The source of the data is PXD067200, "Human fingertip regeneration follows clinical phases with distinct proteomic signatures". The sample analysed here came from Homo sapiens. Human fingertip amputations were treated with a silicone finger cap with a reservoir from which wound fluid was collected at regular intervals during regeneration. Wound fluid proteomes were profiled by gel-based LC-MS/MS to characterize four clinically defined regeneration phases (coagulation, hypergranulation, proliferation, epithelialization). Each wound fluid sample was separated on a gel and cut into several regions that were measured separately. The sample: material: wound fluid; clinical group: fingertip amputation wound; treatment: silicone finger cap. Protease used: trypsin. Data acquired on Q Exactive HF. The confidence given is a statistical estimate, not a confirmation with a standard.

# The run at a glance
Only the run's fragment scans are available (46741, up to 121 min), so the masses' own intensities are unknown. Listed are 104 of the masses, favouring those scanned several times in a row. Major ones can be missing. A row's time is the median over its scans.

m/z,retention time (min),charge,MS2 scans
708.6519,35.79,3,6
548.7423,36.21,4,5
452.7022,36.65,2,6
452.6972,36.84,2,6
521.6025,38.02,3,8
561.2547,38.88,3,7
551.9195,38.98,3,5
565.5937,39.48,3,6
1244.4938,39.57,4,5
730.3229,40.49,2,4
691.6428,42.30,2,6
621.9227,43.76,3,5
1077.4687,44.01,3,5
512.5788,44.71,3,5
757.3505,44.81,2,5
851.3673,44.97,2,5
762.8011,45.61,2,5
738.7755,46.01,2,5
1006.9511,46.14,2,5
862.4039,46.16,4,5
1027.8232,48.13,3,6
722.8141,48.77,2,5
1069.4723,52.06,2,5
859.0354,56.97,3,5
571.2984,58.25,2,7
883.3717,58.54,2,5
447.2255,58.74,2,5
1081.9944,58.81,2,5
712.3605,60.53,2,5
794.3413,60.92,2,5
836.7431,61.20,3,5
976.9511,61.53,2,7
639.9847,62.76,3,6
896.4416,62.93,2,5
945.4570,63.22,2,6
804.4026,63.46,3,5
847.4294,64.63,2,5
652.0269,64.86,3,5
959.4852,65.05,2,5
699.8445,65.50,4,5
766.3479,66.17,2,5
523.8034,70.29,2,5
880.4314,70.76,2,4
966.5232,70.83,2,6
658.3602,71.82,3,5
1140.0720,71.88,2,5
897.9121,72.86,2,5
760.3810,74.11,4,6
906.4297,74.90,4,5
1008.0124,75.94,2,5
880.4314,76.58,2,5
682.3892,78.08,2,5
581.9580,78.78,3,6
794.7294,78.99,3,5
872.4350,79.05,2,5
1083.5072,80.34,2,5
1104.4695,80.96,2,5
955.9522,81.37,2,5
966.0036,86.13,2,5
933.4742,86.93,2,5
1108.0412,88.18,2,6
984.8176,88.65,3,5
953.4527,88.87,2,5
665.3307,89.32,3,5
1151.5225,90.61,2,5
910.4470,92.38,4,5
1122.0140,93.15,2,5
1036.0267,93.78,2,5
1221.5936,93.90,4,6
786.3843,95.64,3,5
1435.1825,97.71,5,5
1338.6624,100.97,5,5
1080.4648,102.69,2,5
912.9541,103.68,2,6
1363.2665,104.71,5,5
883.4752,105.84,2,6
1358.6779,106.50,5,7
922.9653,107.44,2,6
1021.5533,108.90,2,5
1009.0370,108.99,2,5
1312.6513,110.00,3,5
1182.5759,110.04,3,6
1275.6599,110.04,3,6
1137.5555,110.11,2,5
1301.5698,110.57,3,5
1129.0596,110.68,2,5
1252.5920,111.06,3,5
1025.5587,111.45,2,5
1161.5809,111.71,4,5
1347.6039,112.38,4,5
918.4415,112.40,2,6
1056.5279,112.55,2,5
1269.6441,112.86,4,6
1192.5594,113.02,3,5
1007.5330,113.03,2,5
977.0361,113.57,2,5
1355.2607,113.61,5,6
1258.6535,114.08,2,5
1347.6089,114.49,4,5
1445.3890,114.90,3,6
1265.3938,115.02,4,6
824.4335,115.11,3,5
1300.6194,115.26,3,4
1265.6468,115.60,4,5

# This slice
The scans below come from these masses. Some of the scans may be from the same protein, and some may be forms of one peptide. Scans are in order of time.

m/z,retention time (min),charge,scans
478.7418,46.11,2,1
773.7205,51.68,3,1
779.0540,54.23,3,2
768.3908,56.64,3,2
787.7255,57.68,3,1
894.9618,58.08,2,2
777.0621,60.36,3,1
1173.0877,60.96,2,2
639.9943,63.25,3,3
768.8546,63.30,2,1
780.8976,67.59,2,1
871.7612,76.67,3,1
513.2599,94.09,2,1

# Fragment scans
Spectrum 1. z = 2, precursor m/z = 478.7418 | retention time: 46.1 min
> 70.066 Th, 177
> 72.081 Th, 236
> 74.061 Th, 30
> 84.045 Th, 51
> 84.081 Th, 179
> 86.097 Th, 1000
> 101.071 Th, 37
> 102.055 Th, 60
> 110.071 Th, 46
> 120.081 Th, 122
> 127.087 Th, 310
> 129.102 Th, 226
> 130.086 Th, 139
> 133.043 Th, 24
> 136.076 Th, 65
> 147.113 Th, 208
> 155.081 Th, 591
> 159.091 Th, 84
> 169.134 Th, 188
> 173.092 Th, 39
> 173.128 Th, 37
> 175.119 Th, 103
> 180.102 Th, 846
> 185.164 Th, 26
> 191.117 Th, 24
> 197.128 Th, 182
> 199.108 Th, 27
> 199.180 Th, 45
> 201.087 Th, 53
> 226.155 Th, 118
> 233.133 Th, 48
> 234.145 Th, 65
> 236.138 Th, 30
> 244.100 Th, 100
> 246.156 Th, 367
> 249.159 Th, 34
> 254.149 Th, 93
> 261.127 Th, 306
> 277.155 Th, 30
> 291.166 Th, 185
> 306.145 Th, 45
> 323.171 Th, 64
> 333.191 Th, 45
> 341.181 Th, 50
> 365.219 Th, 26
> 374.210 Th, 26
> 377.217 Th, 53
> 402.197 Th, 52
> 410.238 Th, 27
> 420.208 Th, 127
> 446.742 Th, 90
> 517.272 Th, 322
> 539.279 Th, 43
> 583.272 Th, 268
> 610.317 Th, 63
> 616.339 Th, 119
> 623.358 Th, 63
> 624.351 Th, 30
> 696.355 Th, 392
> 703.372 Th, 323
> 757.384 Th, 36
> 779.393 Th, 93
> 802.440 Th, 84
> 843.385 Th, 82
Candidate sequences:
1) LM(+15.99)IYEGSK (very high, 99%)
Protein: Immunoglobulin lambda variable 2-23 (IGLV2-23, P01705)
What each peak is:
* 86.097 = imm(L/I)
* 696.355 = y6
* 261.127 = b2
* 583.272 = y5
* 129.102 = y1-H2O
* 147.113 = y1
* 291.166 = y3
* 197.128 = b2-CH4SO
* 84.081 = imm(K-NH3)
* 130.086 = y1-NH3
* 420.208 = y4
* 779.393 = y7-CH4SO
* 446.742 = parent-CH4SO++
* 843.385 = y7
* 234.145 = y2
* 136.076 = imm(Y)
* 102.055 = imm(E)
* 402.197 = y4-H2O
* 84.045 = imm(E-H2O)
* 233.133 = a2
* 374.210 = b3

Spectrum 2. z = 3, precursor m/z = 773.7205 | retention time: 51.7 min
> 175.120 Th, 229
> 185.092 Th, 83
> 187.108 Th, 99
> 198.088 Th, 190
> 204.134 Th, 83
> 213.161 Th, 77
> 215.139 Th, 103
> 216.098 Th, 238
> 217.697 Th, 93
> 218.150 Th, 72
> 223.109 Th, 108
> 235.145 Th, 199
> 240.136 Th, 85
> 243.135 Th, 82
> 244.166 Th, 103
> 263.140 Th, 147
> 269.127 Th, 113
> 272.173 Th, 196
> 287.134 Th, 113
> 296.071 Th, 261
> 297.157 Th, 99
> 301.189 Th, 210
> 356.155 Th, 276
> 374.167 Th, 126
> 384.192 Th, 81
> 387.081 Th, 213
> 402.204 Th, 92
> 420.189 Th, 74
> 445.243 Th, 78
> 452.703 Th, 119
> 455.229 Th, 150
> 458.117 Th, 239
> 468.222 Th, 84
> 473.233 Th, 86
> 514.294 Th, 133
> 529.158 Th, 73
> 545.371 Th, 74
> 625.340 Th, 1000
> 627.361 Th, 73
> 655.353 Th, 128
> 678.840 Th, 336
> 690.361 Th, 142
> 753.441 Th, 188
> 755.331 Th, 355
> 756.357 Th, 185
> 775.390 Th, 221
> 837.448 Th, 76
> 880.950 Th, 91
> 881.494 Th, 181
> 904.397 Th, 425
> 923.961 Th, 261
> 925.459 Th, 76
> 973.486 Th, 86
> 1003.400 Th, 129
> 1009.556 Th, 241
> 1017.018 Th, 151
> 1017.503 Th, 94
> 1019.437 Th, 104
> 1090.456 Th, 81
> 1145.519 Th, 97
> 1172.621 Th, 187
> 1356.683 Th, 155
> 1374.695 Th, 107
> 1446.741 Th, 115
Candidate sequences:
1) ASQSVSSNLAW(+15.99)YQQKPGQAPR (high, 90%)
Protein: Immunoglobulin kappa variable 3D-15 (IGKV3D-15, A0A087WSY6) (or a close relative)
What each peak is:
* 625.340 = y6
* 356.155 = b4-H2O
* 923.961 = y16++
* 1009.556 = y9
* 175.120 = y1
* 272.173 = y2
* 753.441 = y7
* 1172.621 = y10
* 881.494 = y8
* 1017.018 = y18++
* 455.229 = b5-H2O
* 374.167 = b4
* 287.134 = b3
* 269.127 = b3-H2O
* 1374.695 = y11
* 297.157 = internal QAP
* 473.233 = b5
* 973.486 = y17++
* 445.243 = a5
* 420.189 = internal YQQ

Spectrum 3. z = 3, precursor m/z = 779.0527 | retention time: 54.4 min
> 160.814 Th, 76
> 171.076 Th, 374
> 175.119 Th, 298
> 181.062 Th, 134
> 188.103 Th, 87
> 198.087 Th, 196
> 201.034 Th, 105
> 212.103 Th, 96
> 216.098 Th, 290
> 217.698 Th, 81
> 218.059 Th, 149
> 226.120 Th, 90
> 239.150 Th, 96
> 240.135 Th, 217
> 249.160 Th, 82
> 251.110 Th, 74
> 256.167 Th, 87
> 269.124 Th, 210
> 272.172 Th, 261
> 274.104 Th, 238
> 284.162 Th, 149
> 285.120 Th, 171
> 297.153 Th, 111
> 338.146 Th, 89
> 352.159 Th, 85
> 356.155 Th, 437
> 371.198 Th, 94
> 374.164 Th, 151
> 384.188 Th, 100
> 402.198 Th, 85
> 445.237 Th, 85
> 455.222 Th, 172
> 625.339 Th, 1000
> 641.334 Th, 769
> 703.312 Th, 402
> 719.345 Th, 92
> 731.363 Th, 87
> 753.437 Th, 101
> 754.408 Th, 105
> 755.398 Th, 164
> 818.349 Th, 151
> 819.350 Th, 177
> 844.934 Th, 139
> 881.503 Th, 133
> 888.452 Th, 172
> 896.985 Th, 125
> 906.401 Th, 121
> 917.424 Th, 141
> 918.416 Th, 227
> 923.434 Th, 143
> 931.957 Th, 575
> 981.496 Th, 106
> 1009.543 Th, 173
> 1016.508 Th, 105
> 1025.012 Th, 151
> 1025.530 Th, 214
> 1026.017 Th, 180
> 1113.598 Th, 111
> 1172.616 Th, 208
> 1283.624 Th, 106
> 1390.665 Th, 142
Against scan 2, this peptide measures about 16.00 Da heavier. Recurring here: that scan's b4, y1, y2, y6, y7, y8, y9 and y10. Shifted by that mass, divided by the ion's charge: that scan's y11 to 1390.665, y16++ to 931.957, y17++ to 981.496, y18++ to 1025.012.
Candidate sequences:
1) ASQSVSSNLAW(+31.99)YQQKPGQAPR (high, 90%)
Protein: Immunoglobulin kappa variable 3D-15 (IGKV3D-15, A0A087WSY6) (or a close relative)
What each peak is:
* 625.339 = y6
* 931.957 = y16++
* 356.155 = b4-H2O
* 175.119 = y1
* 216.098 = internal SQ
* 272.172 = y2
* 269.124 = b3-H2O
* 1172.616 = y10
* 198.087 = internal SQ-H2O
* 1009.543 = y9
* 888.452 = y15++
* 455.222 = b5-H2O
* 1025.012 = y18++
* 374.164 = b4
* 923.434 = y16-NH3++
* 1390.665 = y11
* 844.934 = y14++
* 881.503 = y8
* 297.153 = internal QAP
* 981.496 = y17++
* 1016.508 = y18-NH3++
* 753.437 = y7
* 731.363 = y12++
* 188.103 = internal SQ-CO
* 402.198 = internal SQSV

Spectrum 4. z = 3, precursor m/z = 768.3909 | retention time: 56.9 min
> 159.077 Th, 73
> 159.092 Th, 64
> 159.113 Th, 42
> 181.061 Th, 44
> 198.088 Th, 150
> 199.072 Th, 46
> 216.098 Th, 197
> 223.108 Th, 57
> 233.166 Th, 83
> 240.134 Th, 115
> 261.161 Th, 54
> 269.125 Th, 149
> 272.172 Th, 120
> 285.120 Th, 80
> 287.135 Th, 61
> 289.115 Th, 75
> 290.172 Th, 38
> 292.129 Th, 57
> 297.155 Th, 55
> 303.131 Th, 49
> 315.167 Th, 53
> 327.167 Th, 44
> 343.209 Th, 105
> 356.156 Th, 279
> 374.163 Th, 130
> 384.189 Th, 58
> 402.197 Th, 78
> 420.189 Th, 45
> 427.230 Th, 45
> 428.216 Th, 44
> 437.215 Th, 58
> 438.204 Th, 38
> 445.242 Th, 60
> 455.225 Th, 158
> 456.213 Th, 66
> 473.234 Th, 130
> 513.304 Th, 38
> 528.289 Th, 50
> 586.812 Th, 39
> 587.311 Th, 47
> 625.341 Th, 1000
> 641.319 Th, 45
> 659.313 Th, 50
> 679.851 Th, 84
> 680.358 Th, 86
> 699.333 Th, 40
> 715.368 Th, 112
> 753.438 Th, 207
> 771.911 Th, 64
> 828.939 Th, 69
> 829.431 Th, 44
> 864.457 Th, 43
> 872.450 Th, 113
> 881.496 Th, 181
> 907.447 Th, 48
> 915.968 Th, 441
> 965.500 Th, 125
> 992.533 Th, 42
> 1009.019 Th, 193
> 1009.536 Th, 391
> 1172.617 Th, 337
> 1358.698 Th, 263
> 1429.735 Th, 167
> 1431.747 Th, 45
Against scan 2, this peptide measures about 15.99 Da lighter. Shared peaks include that scan's b3, b4, b5, y2, y6, y7, y8 and y10. Moved by the same mass, divided by the ion's charge: that scan's y11 to 1358.698, y16++ to 915.968, y17++ to 965.500, y18++ to 1009.019.
Candidate sequences:
1) ASQSVSSNLAWYQQKPGQAPR (very high, 99%)
Protein: Immunoglobulin kappa variable 3D-15 (IGKV3D-15, A0A087WSY6) (or a close relative)
What each peak is:
* 625.341 = y6
* 915.968 = y16++
* 1172.617 = y10
* 356.156 = b4-H2O
* 1358.698 = y11
* 753.438 = y7
* 216.098 = internal SQ
* 1009.019 = y18++
* 881.496 = y8
* 1429.735 = y12
* 455.225 = b5-H2O
* 198.088 = internal SQ-H2O
* 269.125 = b3-H2O
* 473.234 = b5
* 374.163 = b4
* 965.500 = y17++
* 272.172 = y2
* 872.450 = y15++
* 715.368 = y12++
* 343.209 = y3
* 680.358 = y11++ 13C
* 679.851 = y11++
* 285.120 = internal SQS-H2O
* 402.197 = internal SQSV
* 289.115 = internal SSN
* 159.077 = b2
* 828.939 = y14++
* 456.213 = b5-NH3
* 771.911 = y13++
* 159.092 = imm(W)
* 287.135 = b3
* 445.242 = a5
* 292.129 = internal YQ
* 297.155 = internal QAP
* 315.167 = internal QSV
* 528.289 = y5
* 303.131 = internal SQS
* 907.447 = y16-NH3++
* 587.311 = y10++ 13C
* 420.189 = internal YQQ
* 992.533 = y9-NH3
* 586.812 = y10++

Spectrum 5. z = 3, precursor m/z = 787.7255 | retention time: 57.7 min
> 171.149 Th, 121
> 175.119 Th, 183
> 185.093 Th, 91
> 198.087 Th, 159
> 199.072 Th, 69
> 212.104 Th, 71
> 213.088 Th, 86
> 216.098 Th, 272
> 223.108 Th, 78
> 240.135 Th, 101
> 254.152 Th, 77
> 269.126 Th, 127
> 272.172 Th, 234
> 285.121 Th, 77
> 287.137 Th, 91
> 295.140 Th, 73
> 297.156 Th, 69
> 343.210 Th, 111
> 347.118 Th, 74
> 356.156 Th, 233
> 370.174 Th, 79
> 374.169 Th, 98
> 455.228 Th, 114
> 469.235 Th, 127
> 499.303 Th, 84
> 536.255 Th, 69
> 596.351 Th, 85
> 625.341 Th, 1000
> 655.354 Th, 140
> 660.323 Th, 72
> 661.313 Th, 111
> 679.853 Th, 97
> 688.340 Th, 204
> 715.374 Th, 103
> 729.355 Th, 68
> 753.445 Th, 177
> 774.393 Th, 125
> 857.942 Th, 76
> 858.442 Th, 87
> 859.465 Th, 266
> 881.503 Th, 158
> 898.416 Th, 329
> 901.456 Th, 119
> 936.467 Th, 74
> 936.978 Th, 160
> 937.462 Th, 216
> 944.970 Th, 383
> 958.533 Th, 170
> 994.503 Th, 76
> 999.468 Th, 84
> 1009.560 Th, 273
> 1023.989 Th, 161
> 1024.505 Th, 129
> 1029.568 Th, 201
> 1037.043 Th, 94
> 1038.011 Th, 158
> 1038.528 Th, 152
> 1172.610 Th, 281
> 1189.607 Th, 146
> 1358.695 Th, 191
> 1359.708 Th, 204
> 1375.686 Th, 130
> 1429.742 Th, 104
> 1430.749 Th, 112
Candidate sequences: unknown

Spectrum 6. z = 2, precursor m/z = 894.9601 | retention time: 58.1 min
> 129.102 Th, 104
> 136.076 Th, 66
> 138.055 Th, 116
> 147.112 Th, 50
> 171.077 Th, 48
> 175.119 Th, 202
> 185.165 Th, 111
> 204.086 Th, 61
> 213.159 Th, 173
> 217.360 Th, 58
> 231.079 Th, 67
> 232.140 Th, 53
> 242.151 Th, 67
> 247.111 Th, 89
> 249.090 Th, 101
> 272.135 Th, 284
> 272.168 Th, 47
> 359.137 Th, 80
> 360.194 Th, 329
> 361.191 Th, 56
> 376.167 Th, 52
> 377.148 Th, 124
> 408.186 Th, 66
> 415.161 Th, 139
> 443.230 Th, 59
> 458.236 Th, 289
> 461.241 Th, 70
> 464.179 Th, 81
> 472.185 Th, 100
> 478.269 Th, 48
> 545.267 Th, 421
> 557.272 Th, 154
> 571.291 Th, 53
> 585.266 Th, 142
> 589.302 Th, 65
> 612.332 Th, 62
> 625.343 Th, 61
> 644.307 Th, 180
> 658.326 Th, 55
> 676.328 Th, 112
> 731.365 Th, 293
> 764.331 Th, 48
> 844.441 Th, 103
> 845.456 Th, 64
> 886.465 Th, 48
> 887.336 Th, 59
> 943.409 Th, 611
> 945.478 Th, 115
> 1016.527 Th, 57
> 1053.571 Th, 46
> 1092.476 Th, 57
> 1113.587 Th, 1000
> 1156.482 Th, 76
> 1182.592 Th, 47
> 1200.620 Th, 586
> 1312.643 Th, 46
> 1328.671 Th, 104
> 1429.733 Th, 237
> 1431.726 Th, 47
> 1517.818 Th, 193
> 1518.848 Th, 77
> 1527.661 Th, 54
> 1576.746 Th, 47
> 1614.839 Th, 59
Candidate sequences:
1) IVM(+15.99)TQSPATLSVSPGER (very high, 99%)
Protein: Immunoglobulin kappa variable 3D-15 (IGKV3D-15, A0A087WSY6) (or a close relative)
What each peak is:
* 1113.587 = y11
* 1200.620 = y12
* 545.267 = y5
* 360.194 = b3
* 731.365 = y7
* 458.236 = y4
* 1429.733 = y14
* 175.119 = y1
* 213.159 = b2
* 377.148 = internal M(+15.99)TQ
* 945.478 = b9
* 676.328 = b6
* 185.165 = a2
* 1328.671 = y13
* 844.441 = y8
* 249.090 = internal M(+15.99)T
* 247.111 = internal VM(+15.99)
* 464.179 = internal M(+15.99)TQS
* 359.137 = internal M(+15.99)TQ-H2O
* 461.241 = b4
* 231.079 = internal M(+15.99)T-H2O
* 589.302 = b5
* 612.332 = b6-CH4SO
* 443.230 = b4-H2O
* 1016.527 = y10
* 658.326 = b6-H2O
* 571.291 = b5-H2O
* 1182.592 = y12-H2O
* 1576.746 = y15

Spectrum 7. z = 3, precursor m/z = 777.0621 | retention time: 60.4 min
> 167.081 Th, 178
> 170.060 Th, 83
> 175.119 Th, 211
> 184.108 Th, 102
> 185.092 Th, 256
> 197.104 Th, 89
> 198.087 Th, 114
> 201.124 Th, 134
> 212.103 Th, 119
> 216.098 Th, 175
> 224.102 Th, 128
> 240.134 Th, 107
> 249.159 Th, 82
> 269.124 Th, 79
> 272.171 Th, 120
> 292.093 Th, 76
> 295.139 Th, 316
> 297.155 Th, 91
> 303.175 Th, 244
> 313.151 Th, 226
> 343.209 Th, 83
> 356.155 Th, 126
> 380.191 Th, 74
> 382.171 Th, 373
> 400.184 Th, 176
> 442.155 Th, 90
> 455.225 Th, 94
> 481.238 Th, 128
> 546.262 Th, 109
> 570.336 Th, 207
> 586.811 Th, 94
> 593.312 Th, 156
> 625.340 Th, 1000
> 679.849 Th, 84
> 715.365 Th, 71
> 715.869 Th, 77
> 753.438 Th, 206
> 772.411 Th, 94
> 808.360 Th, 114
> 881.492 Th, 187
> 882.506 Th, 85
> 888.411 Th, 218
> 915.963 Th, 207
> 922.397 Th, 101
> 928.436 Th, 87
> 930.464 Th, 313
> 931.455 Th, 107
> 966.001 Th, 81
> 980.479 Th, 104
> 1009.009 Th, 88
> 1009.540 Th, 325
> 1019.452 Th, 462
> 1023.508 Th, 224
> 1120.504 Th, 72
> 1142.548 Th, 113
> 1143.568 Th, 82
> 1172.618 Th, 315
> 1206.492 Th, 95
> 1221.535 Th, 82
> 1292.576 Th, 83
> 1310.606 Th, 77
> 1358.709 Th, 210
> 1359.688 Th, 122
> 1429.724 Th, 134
Compared with scan 4, the neutral mass is about 26.01 Da heavier. Shared peaks include scan 4's y10, y10++, y11, y11++, y12, y12++, y16++ and y18++. Moved by the same mass: scan 4's b2 to 185.092, b3 to 313.151, b4 to 400.184.
Candidate sequences:
1) (+26.02)-ASQSVSSNLAWYQQKPGQAPR (high, 90%)
Protein: Immunoglobulin kappa variable 3D-15 (IGKV3D-15, A0A087WSY6) (or a close relative)
What each peak is:
* 625.340 = y6
* 382.171 = b4-H2O
* 1009.540 = y9
* 295.139 = b3-H2O
* 1172.618 = y10
* 185.092 = b2
* 313.151 = b3
* 175.119 = y1
* 1358.709 = y11
* 915.963 = y16++
* 753.438 = y7
* 881.492 = y8
* 167.081 = b2-H2O
* 400.184 = b4
* 216.098 = internal SQ
* 1429.724 = y12
* 481.238 = b5-H2O
* 272.171 = y2
* 198.087 = internal SQ-H2O
* 586.811 = y10++
* 297.155 = internal QAP
* 1009.009 = y18++
* 679.849 = y11++
* 343.209 = y3
* 715.869 = y12++ 13C
* 715.365 = y12++

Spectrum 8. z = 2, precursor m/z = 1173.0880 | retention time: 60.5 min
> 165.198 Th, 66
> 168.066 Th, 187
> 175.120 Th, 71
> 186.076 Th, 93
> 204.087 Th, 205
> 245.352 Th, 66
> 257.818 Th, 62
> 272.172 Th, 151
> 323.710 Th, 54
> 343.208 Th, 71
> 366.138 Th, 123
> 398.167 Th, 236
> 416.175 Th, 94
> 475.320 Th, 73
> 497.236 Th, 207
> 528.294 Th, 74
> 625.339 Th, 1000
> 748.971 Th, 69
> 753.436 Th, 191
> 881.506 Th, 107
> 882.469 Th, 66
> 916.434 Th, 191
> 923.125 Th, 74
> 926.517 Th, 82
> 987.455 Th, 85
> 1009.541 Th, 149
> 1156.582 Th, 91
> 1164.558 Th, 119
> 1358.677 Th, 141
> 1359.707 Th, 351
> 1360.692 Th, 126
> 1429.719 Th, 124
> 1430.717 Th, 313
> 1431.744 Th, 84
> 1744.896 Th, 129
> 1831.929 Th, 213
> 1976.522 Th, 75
Compared with scan 4, this peptide measures about 42.01 Da heavier. Recurring here: scan 4's y2, y3, y5, y6, y7, y8, y11 and y12. Moved by the same mass: that scan's b4 to 416.175.
Candidate sequences:
1) (+42.01)-ASQSVSSNLAWYQQKPGQAPR (high, 85%)
2) none of these (very low, 15%)
Protein: Immunoglobulin kappa variable 3D-15 (IGKV3D-15, A0A087WSY6) (or a close relative)
What each peak is:
* 625.339 = y6
* 398.167 = b4-H2O
* 497.236 = b5-H2O
* 916.434 = b9
* 753.436 = y7
* 272.172 = y2
* 1009.541 = y9
* 1358.677 = y11
* 1429.719 = y12
* 1164.558 = parent-NH3++
* 881.506 = y8
* 416.175 = b4
* 987.455 = b10
* 528.294 = y5
* 175.120 = y1
* 343.208 = y3

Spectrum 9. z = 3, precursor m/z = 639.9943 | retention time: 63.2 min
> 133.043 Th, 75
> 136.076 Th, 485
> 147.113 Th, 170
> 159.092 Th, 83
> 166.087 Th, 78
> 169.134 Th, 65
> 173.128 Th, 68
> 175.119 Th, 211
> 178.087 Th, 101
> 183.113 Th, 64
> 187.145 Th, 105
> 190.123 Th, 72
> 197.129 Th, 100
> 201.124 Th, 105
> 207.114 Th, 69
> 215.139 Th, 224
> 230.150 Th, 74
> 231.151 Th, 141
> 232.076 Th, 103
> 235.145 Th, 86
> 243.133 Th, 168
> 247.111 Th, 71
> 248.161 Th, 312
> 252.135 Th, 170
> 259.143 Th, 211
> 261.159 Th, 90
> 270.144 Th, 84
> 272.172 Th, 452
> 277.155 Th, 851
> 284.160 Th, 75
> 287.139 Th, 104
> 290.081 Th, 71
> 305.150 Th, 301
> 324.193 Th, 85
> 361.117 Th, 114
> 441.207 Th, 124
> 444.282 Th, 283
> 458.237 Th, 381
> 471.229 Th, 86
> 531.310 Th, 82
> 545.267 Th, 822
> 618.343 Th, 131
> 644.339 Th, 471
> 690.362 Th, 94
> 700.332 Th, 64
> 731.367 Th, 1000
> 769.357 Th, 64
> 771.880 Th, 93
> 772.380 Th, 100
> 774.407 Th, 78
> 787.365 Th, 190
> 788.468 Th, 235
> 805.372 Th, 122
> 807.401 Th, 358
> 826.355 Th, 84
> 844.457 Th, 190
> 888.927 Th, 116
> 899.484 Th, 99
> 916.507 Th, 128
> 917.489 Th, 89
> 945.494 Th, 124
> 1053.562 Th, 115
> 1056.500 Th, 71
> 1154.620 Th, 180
Relative to scan 6, the neutral mass is about 129.06 Da heavier. The peaks in common include that scan's y1, y4, y5, y7 and y8. Shifted by that mass: that scan's b6 to 805.372 (b7 here).
Candidate sequences:
1) EIVM(+15.99)TQSPATLSVSPGER (very high, 99%)
Protein: Immunoglobulin kappa variable 3D-15 (IGKV3D-15, A0A087WSY6) (or a close relative)
What each peak is:
* 731.367 = y7
* 545.267 = y5
* 644.339 = y6
* 458.237 = y4
* 215.139 = a2
* 175.119 = y1
* 844.457 = y8
* 787.365 = b7-H2O
* 252.135 = internal PAT-H2O
* 243.133 = b2
* 945.494 = y9
* 441.207 = y4-NH3
* 805.372 = b7
* 287.139 = y2-NH3
* 471.229 = b4-H2O
* 324.193 = b3-H2O
* 270.144 = internal PAT
* 284.160 = internal VSP
* 1056.500 = b10-H2O
* 700.332 = b6-H2O

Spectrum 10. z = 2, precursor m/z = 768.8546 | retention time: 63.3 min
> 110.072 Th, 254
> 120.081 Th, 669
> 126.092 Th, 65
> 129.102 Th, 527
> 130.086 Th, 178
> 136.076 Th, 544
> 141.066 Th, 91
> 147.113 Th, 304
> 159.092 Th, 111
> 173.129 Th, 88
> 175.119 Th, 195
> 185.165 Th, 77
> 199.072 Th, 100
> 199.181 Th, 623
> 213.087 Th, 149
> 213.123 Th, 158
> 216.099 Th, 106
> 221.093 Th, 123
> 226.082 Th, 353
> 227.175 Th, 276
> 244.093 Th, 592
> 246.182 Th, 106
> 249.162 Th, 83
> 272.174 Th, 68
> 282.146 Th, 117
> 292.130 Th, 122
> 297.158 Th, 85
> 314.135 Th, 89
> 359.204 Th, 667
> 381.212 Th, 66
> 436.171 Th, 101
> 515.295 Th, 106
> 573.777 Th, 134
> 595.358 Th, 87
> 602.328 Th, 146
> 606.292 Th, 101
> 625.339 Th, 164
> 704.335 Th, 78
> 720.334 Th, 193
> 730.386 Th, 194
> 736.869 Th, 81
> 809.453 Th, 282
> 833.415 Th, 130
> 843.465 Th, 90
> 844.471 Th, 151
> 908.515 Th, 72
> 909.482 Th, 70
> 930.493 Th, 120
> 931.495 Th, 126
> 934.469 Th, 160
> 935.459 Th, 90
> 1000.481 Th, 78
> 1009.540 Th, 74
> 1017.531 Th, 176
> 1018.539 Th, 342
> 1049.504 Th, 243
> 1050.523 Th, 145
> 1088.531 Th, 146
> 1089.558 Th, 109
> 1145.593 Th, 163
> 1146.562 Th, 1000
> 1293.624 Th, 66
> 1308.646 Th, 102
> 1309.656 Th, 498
Candidate sequences:
1) ENFPDTLNC(+57.02)AEVK (very high, 99%)
Protein: Kallikrein-8 (KLK8, O60259)
What each peak is:
* 1146.562 = y10
* 120.081 = imm(F)
* 244.093 = b2
* 129.102 = y1-H2O
* 226.082 = b2-H2O
* 147.113 = y1
* 1049.504 = y9
* 720.334 = y6
* 130.086 = y1-NH3
* 934.469 = y8
* 573.777 = y10++
* 833.415 = y7
* 246.182 = y2
* 216.099 = a2
* 606.292 = y5
* 314.135 = internal PDT
* 704.335 = y12++
* 1293.624 = y11

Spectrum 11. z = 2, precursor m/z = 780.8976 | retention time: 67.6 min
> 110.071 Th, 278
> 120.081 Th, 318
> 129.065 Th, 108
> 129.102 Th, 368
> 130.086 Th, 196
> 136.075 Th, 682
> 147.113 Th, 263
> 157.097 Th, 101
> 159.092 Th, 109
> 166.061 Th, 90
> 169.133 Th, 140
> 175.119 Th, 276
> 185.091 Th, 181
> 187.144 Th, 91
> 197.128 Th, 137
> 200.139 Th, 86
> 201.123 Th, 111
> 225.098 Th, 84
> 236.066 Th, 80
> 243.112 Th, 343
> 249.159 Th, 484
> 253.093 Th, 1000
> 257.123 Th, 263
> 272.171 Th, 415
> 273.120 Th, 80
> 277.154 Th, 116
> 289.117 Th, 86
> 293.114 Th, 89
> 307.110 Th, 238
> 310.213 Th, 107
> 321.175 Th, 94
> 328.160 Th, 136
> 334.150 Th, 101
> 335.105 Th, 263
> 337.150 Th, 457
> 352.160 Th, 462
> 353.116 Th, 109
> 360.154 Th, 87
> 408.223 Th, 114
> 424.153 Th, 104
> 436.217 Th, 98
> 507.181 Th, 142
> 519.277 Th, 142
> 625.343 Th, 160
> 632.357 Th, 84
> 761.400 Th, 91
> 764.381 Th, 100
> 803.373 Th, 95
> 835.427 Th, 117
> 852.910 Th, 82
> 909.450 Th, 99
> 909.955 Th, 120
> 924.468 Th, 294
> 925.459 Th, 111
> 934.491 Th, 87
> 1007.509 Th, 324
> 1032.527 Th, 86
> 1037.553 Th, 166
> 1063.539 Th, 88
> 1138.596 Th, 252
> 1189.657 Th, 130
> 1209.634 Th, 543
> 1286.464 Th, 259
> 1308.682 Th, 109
Candidate sequences:
1) DHVFQVNNFEALK (high, 90%)
Protein: Integrin alpha-M (ITGAM, P11215)
What each peak is:
* 253.093 = b2
* 1209.634 = y10
* 352.160 = b3
* 129.102 = y1-H2O
* 120.081 = imm(F)
* 110.071 = imm(H)
* 147.113 = y1
* 130.086 = y1-NH3
* 328.160 = internal VNN
* 835.427 = y7
* 1308.682 = y11
* 334.150 = b3-H2O
* 934.491 = y8
* 225.098 = a2

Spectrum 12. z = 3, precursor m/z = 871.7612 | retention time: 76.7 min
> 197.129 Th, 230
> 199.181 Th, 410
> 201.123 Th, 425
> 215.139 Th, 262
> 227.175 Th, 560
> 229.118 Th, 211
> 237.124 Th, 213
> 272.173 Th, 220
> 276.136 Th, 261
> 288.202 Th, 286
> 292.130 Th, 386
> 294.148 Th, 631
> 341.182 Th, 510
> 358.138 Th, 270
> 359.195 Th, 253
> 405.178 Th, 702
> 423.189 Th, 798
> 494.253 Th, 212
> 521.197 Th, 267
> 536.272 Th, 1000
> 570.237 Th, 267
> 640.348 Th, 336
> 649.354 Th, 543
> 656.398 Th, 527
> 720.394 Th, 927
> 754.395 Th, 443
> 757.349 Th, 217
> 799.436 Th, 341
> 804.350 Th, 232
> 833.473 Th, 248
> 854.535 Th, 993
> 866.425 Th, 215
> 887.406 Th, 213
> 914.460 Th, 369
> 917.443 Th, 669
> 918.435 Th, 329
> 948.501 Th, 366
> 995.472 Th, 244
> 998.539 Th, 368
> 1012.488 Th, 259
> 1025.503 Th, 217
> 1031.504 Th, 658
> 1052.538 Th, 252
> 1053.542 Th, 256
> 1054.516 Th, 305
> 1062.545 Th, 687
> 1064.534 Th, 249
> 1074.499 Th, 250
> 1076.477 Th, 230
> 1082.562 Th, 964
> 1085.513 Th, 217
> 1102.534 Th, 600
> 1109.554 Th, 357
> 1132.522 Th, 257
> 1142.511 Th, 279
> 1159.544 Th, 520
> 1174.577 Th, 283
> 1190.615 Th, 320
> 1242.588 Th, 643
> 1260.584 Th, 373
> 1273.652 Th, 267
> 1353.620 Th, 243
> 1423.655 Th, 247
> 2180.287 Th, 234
Candidate sequences:
1) IIFHENYNAGTYQNDIALIEM(+15.99)K (very high, 99%)
Protein: Complement factor I (CFI, P05156)
What each peak is:
* 536.272 = y4
* 720.394 = y6
* 423.189 = y3
* 405.178 = y3-H2O
* 1062.545 = y9
* 917.443 = b7
* 1031.504 = b8
* 1242.588 = b11-H2O
* 294.148 = y2
* 1102.534 = b9
* 227.175 = b2
* 649.354 = y5
* 656.398 = y6-CH4SO
* 1159.544 = b10
* 754.395 = b6
* 201.123 = internal DI-CO
* 199.181 = a2
* 292.130 = internal YQ
* 1260.584 = b11
* 948.501 = y8
* 640.348 = b5
* 1190.615 = y10
* 1142.511 = b10-NH3
* 521.197 = internal ENYN
* 276.136 = y2-H2O
* 833.473 = y7
* 1423.655 = b12
* 1085.513 = b9-NH3
* 229.118 = internal DI

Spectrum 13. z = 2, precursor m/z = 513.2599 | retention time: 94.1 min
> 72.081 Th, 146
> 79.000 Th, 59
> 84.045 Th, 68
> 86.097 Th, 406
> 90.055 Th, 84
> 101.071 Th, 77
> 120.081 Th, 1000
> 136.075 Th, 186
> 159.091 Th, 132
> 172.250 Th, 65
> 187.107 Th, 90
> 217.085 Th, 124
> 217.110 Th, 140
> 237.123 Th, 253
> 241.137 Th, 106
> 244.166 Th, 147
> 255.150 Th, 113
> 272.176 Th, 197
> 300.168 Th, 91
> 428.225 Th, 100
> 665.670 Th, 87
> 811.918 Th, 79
Candidate sequences:
1) WLQLTM(+15.99)FA (very high, 99%)
Protein: Calpain-1 catalytic subunit (CAPN1, P07384)
What each peak is:
* 120.081 = imm(F)
* 86.097 = imm(L/I)
* 237.123 = y2
* 272.176 = a2
* 159.091 = imm(W)
* 428.225 = b3
* 300.168 = b2
* 90.055 = y1
* 101.071 = imm(Q)
* 84.045 = imm(Q-NH3)

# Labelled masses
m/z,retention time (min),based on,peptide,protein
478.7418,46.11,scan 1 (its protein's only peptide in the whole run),LM(+15.99)IYEGSK,IGLV2-23 (rests on one peptide)
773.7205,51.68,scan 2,ASQSVSSNLAW(+15.99)YQQKPGQAPR,IGKV3D-15 (or a close relative)
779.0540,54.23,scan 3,ASQSVSSNLAW(+31.99)YQQKPGQAPR,IGKV3D-15 (or a close relative)
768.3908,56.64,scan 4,ASQSVSSNLAWYQQKPGQAPR,IGKV3D-15 (or a close relative)
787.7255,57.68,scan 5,unassigned,-
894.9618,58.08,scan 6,IVM(+15.99)TQSPATLSVSPGER,IGKV3D-15 (or a close relative)
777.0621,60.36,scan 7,(+26.02)-ASQSVSSNLAWYQQKPGQAPR,IGKV3D-15 (or a close relative)
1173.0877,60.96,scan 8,(+42.01)-ASQSVSSNLAWYQQKPGQAPR,IGKV3D-15 (or a close relative)
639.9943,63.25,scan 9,EIVM(+15.99)TQSPATLSVSPGER,IGKV3D-15 (or a close relative)
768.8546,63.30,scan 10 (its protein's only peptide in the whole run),ENFPDTLNC(+57.02)AEVK,KLK8 (rests on one peptide)
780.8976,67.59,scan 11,DHVFQVNNFEALK,ITGAM
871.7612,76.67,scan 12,IIFHENYNAGTYQNDIALIEM(+15.99)K,CFI
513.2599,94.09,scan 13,WLQLTM(+15.99)FA,CAPN1

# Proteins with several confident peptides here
- Scans 2, 3, 4, 6, 7, 8 and 9: 3 peptides of Immunoglobulin kappa variable 3D-15 (IGKV3D-15, A0A087WSY6). These scans cover residues 21-38 and 45-65 of its 115 residues. Each could also come from a close relative.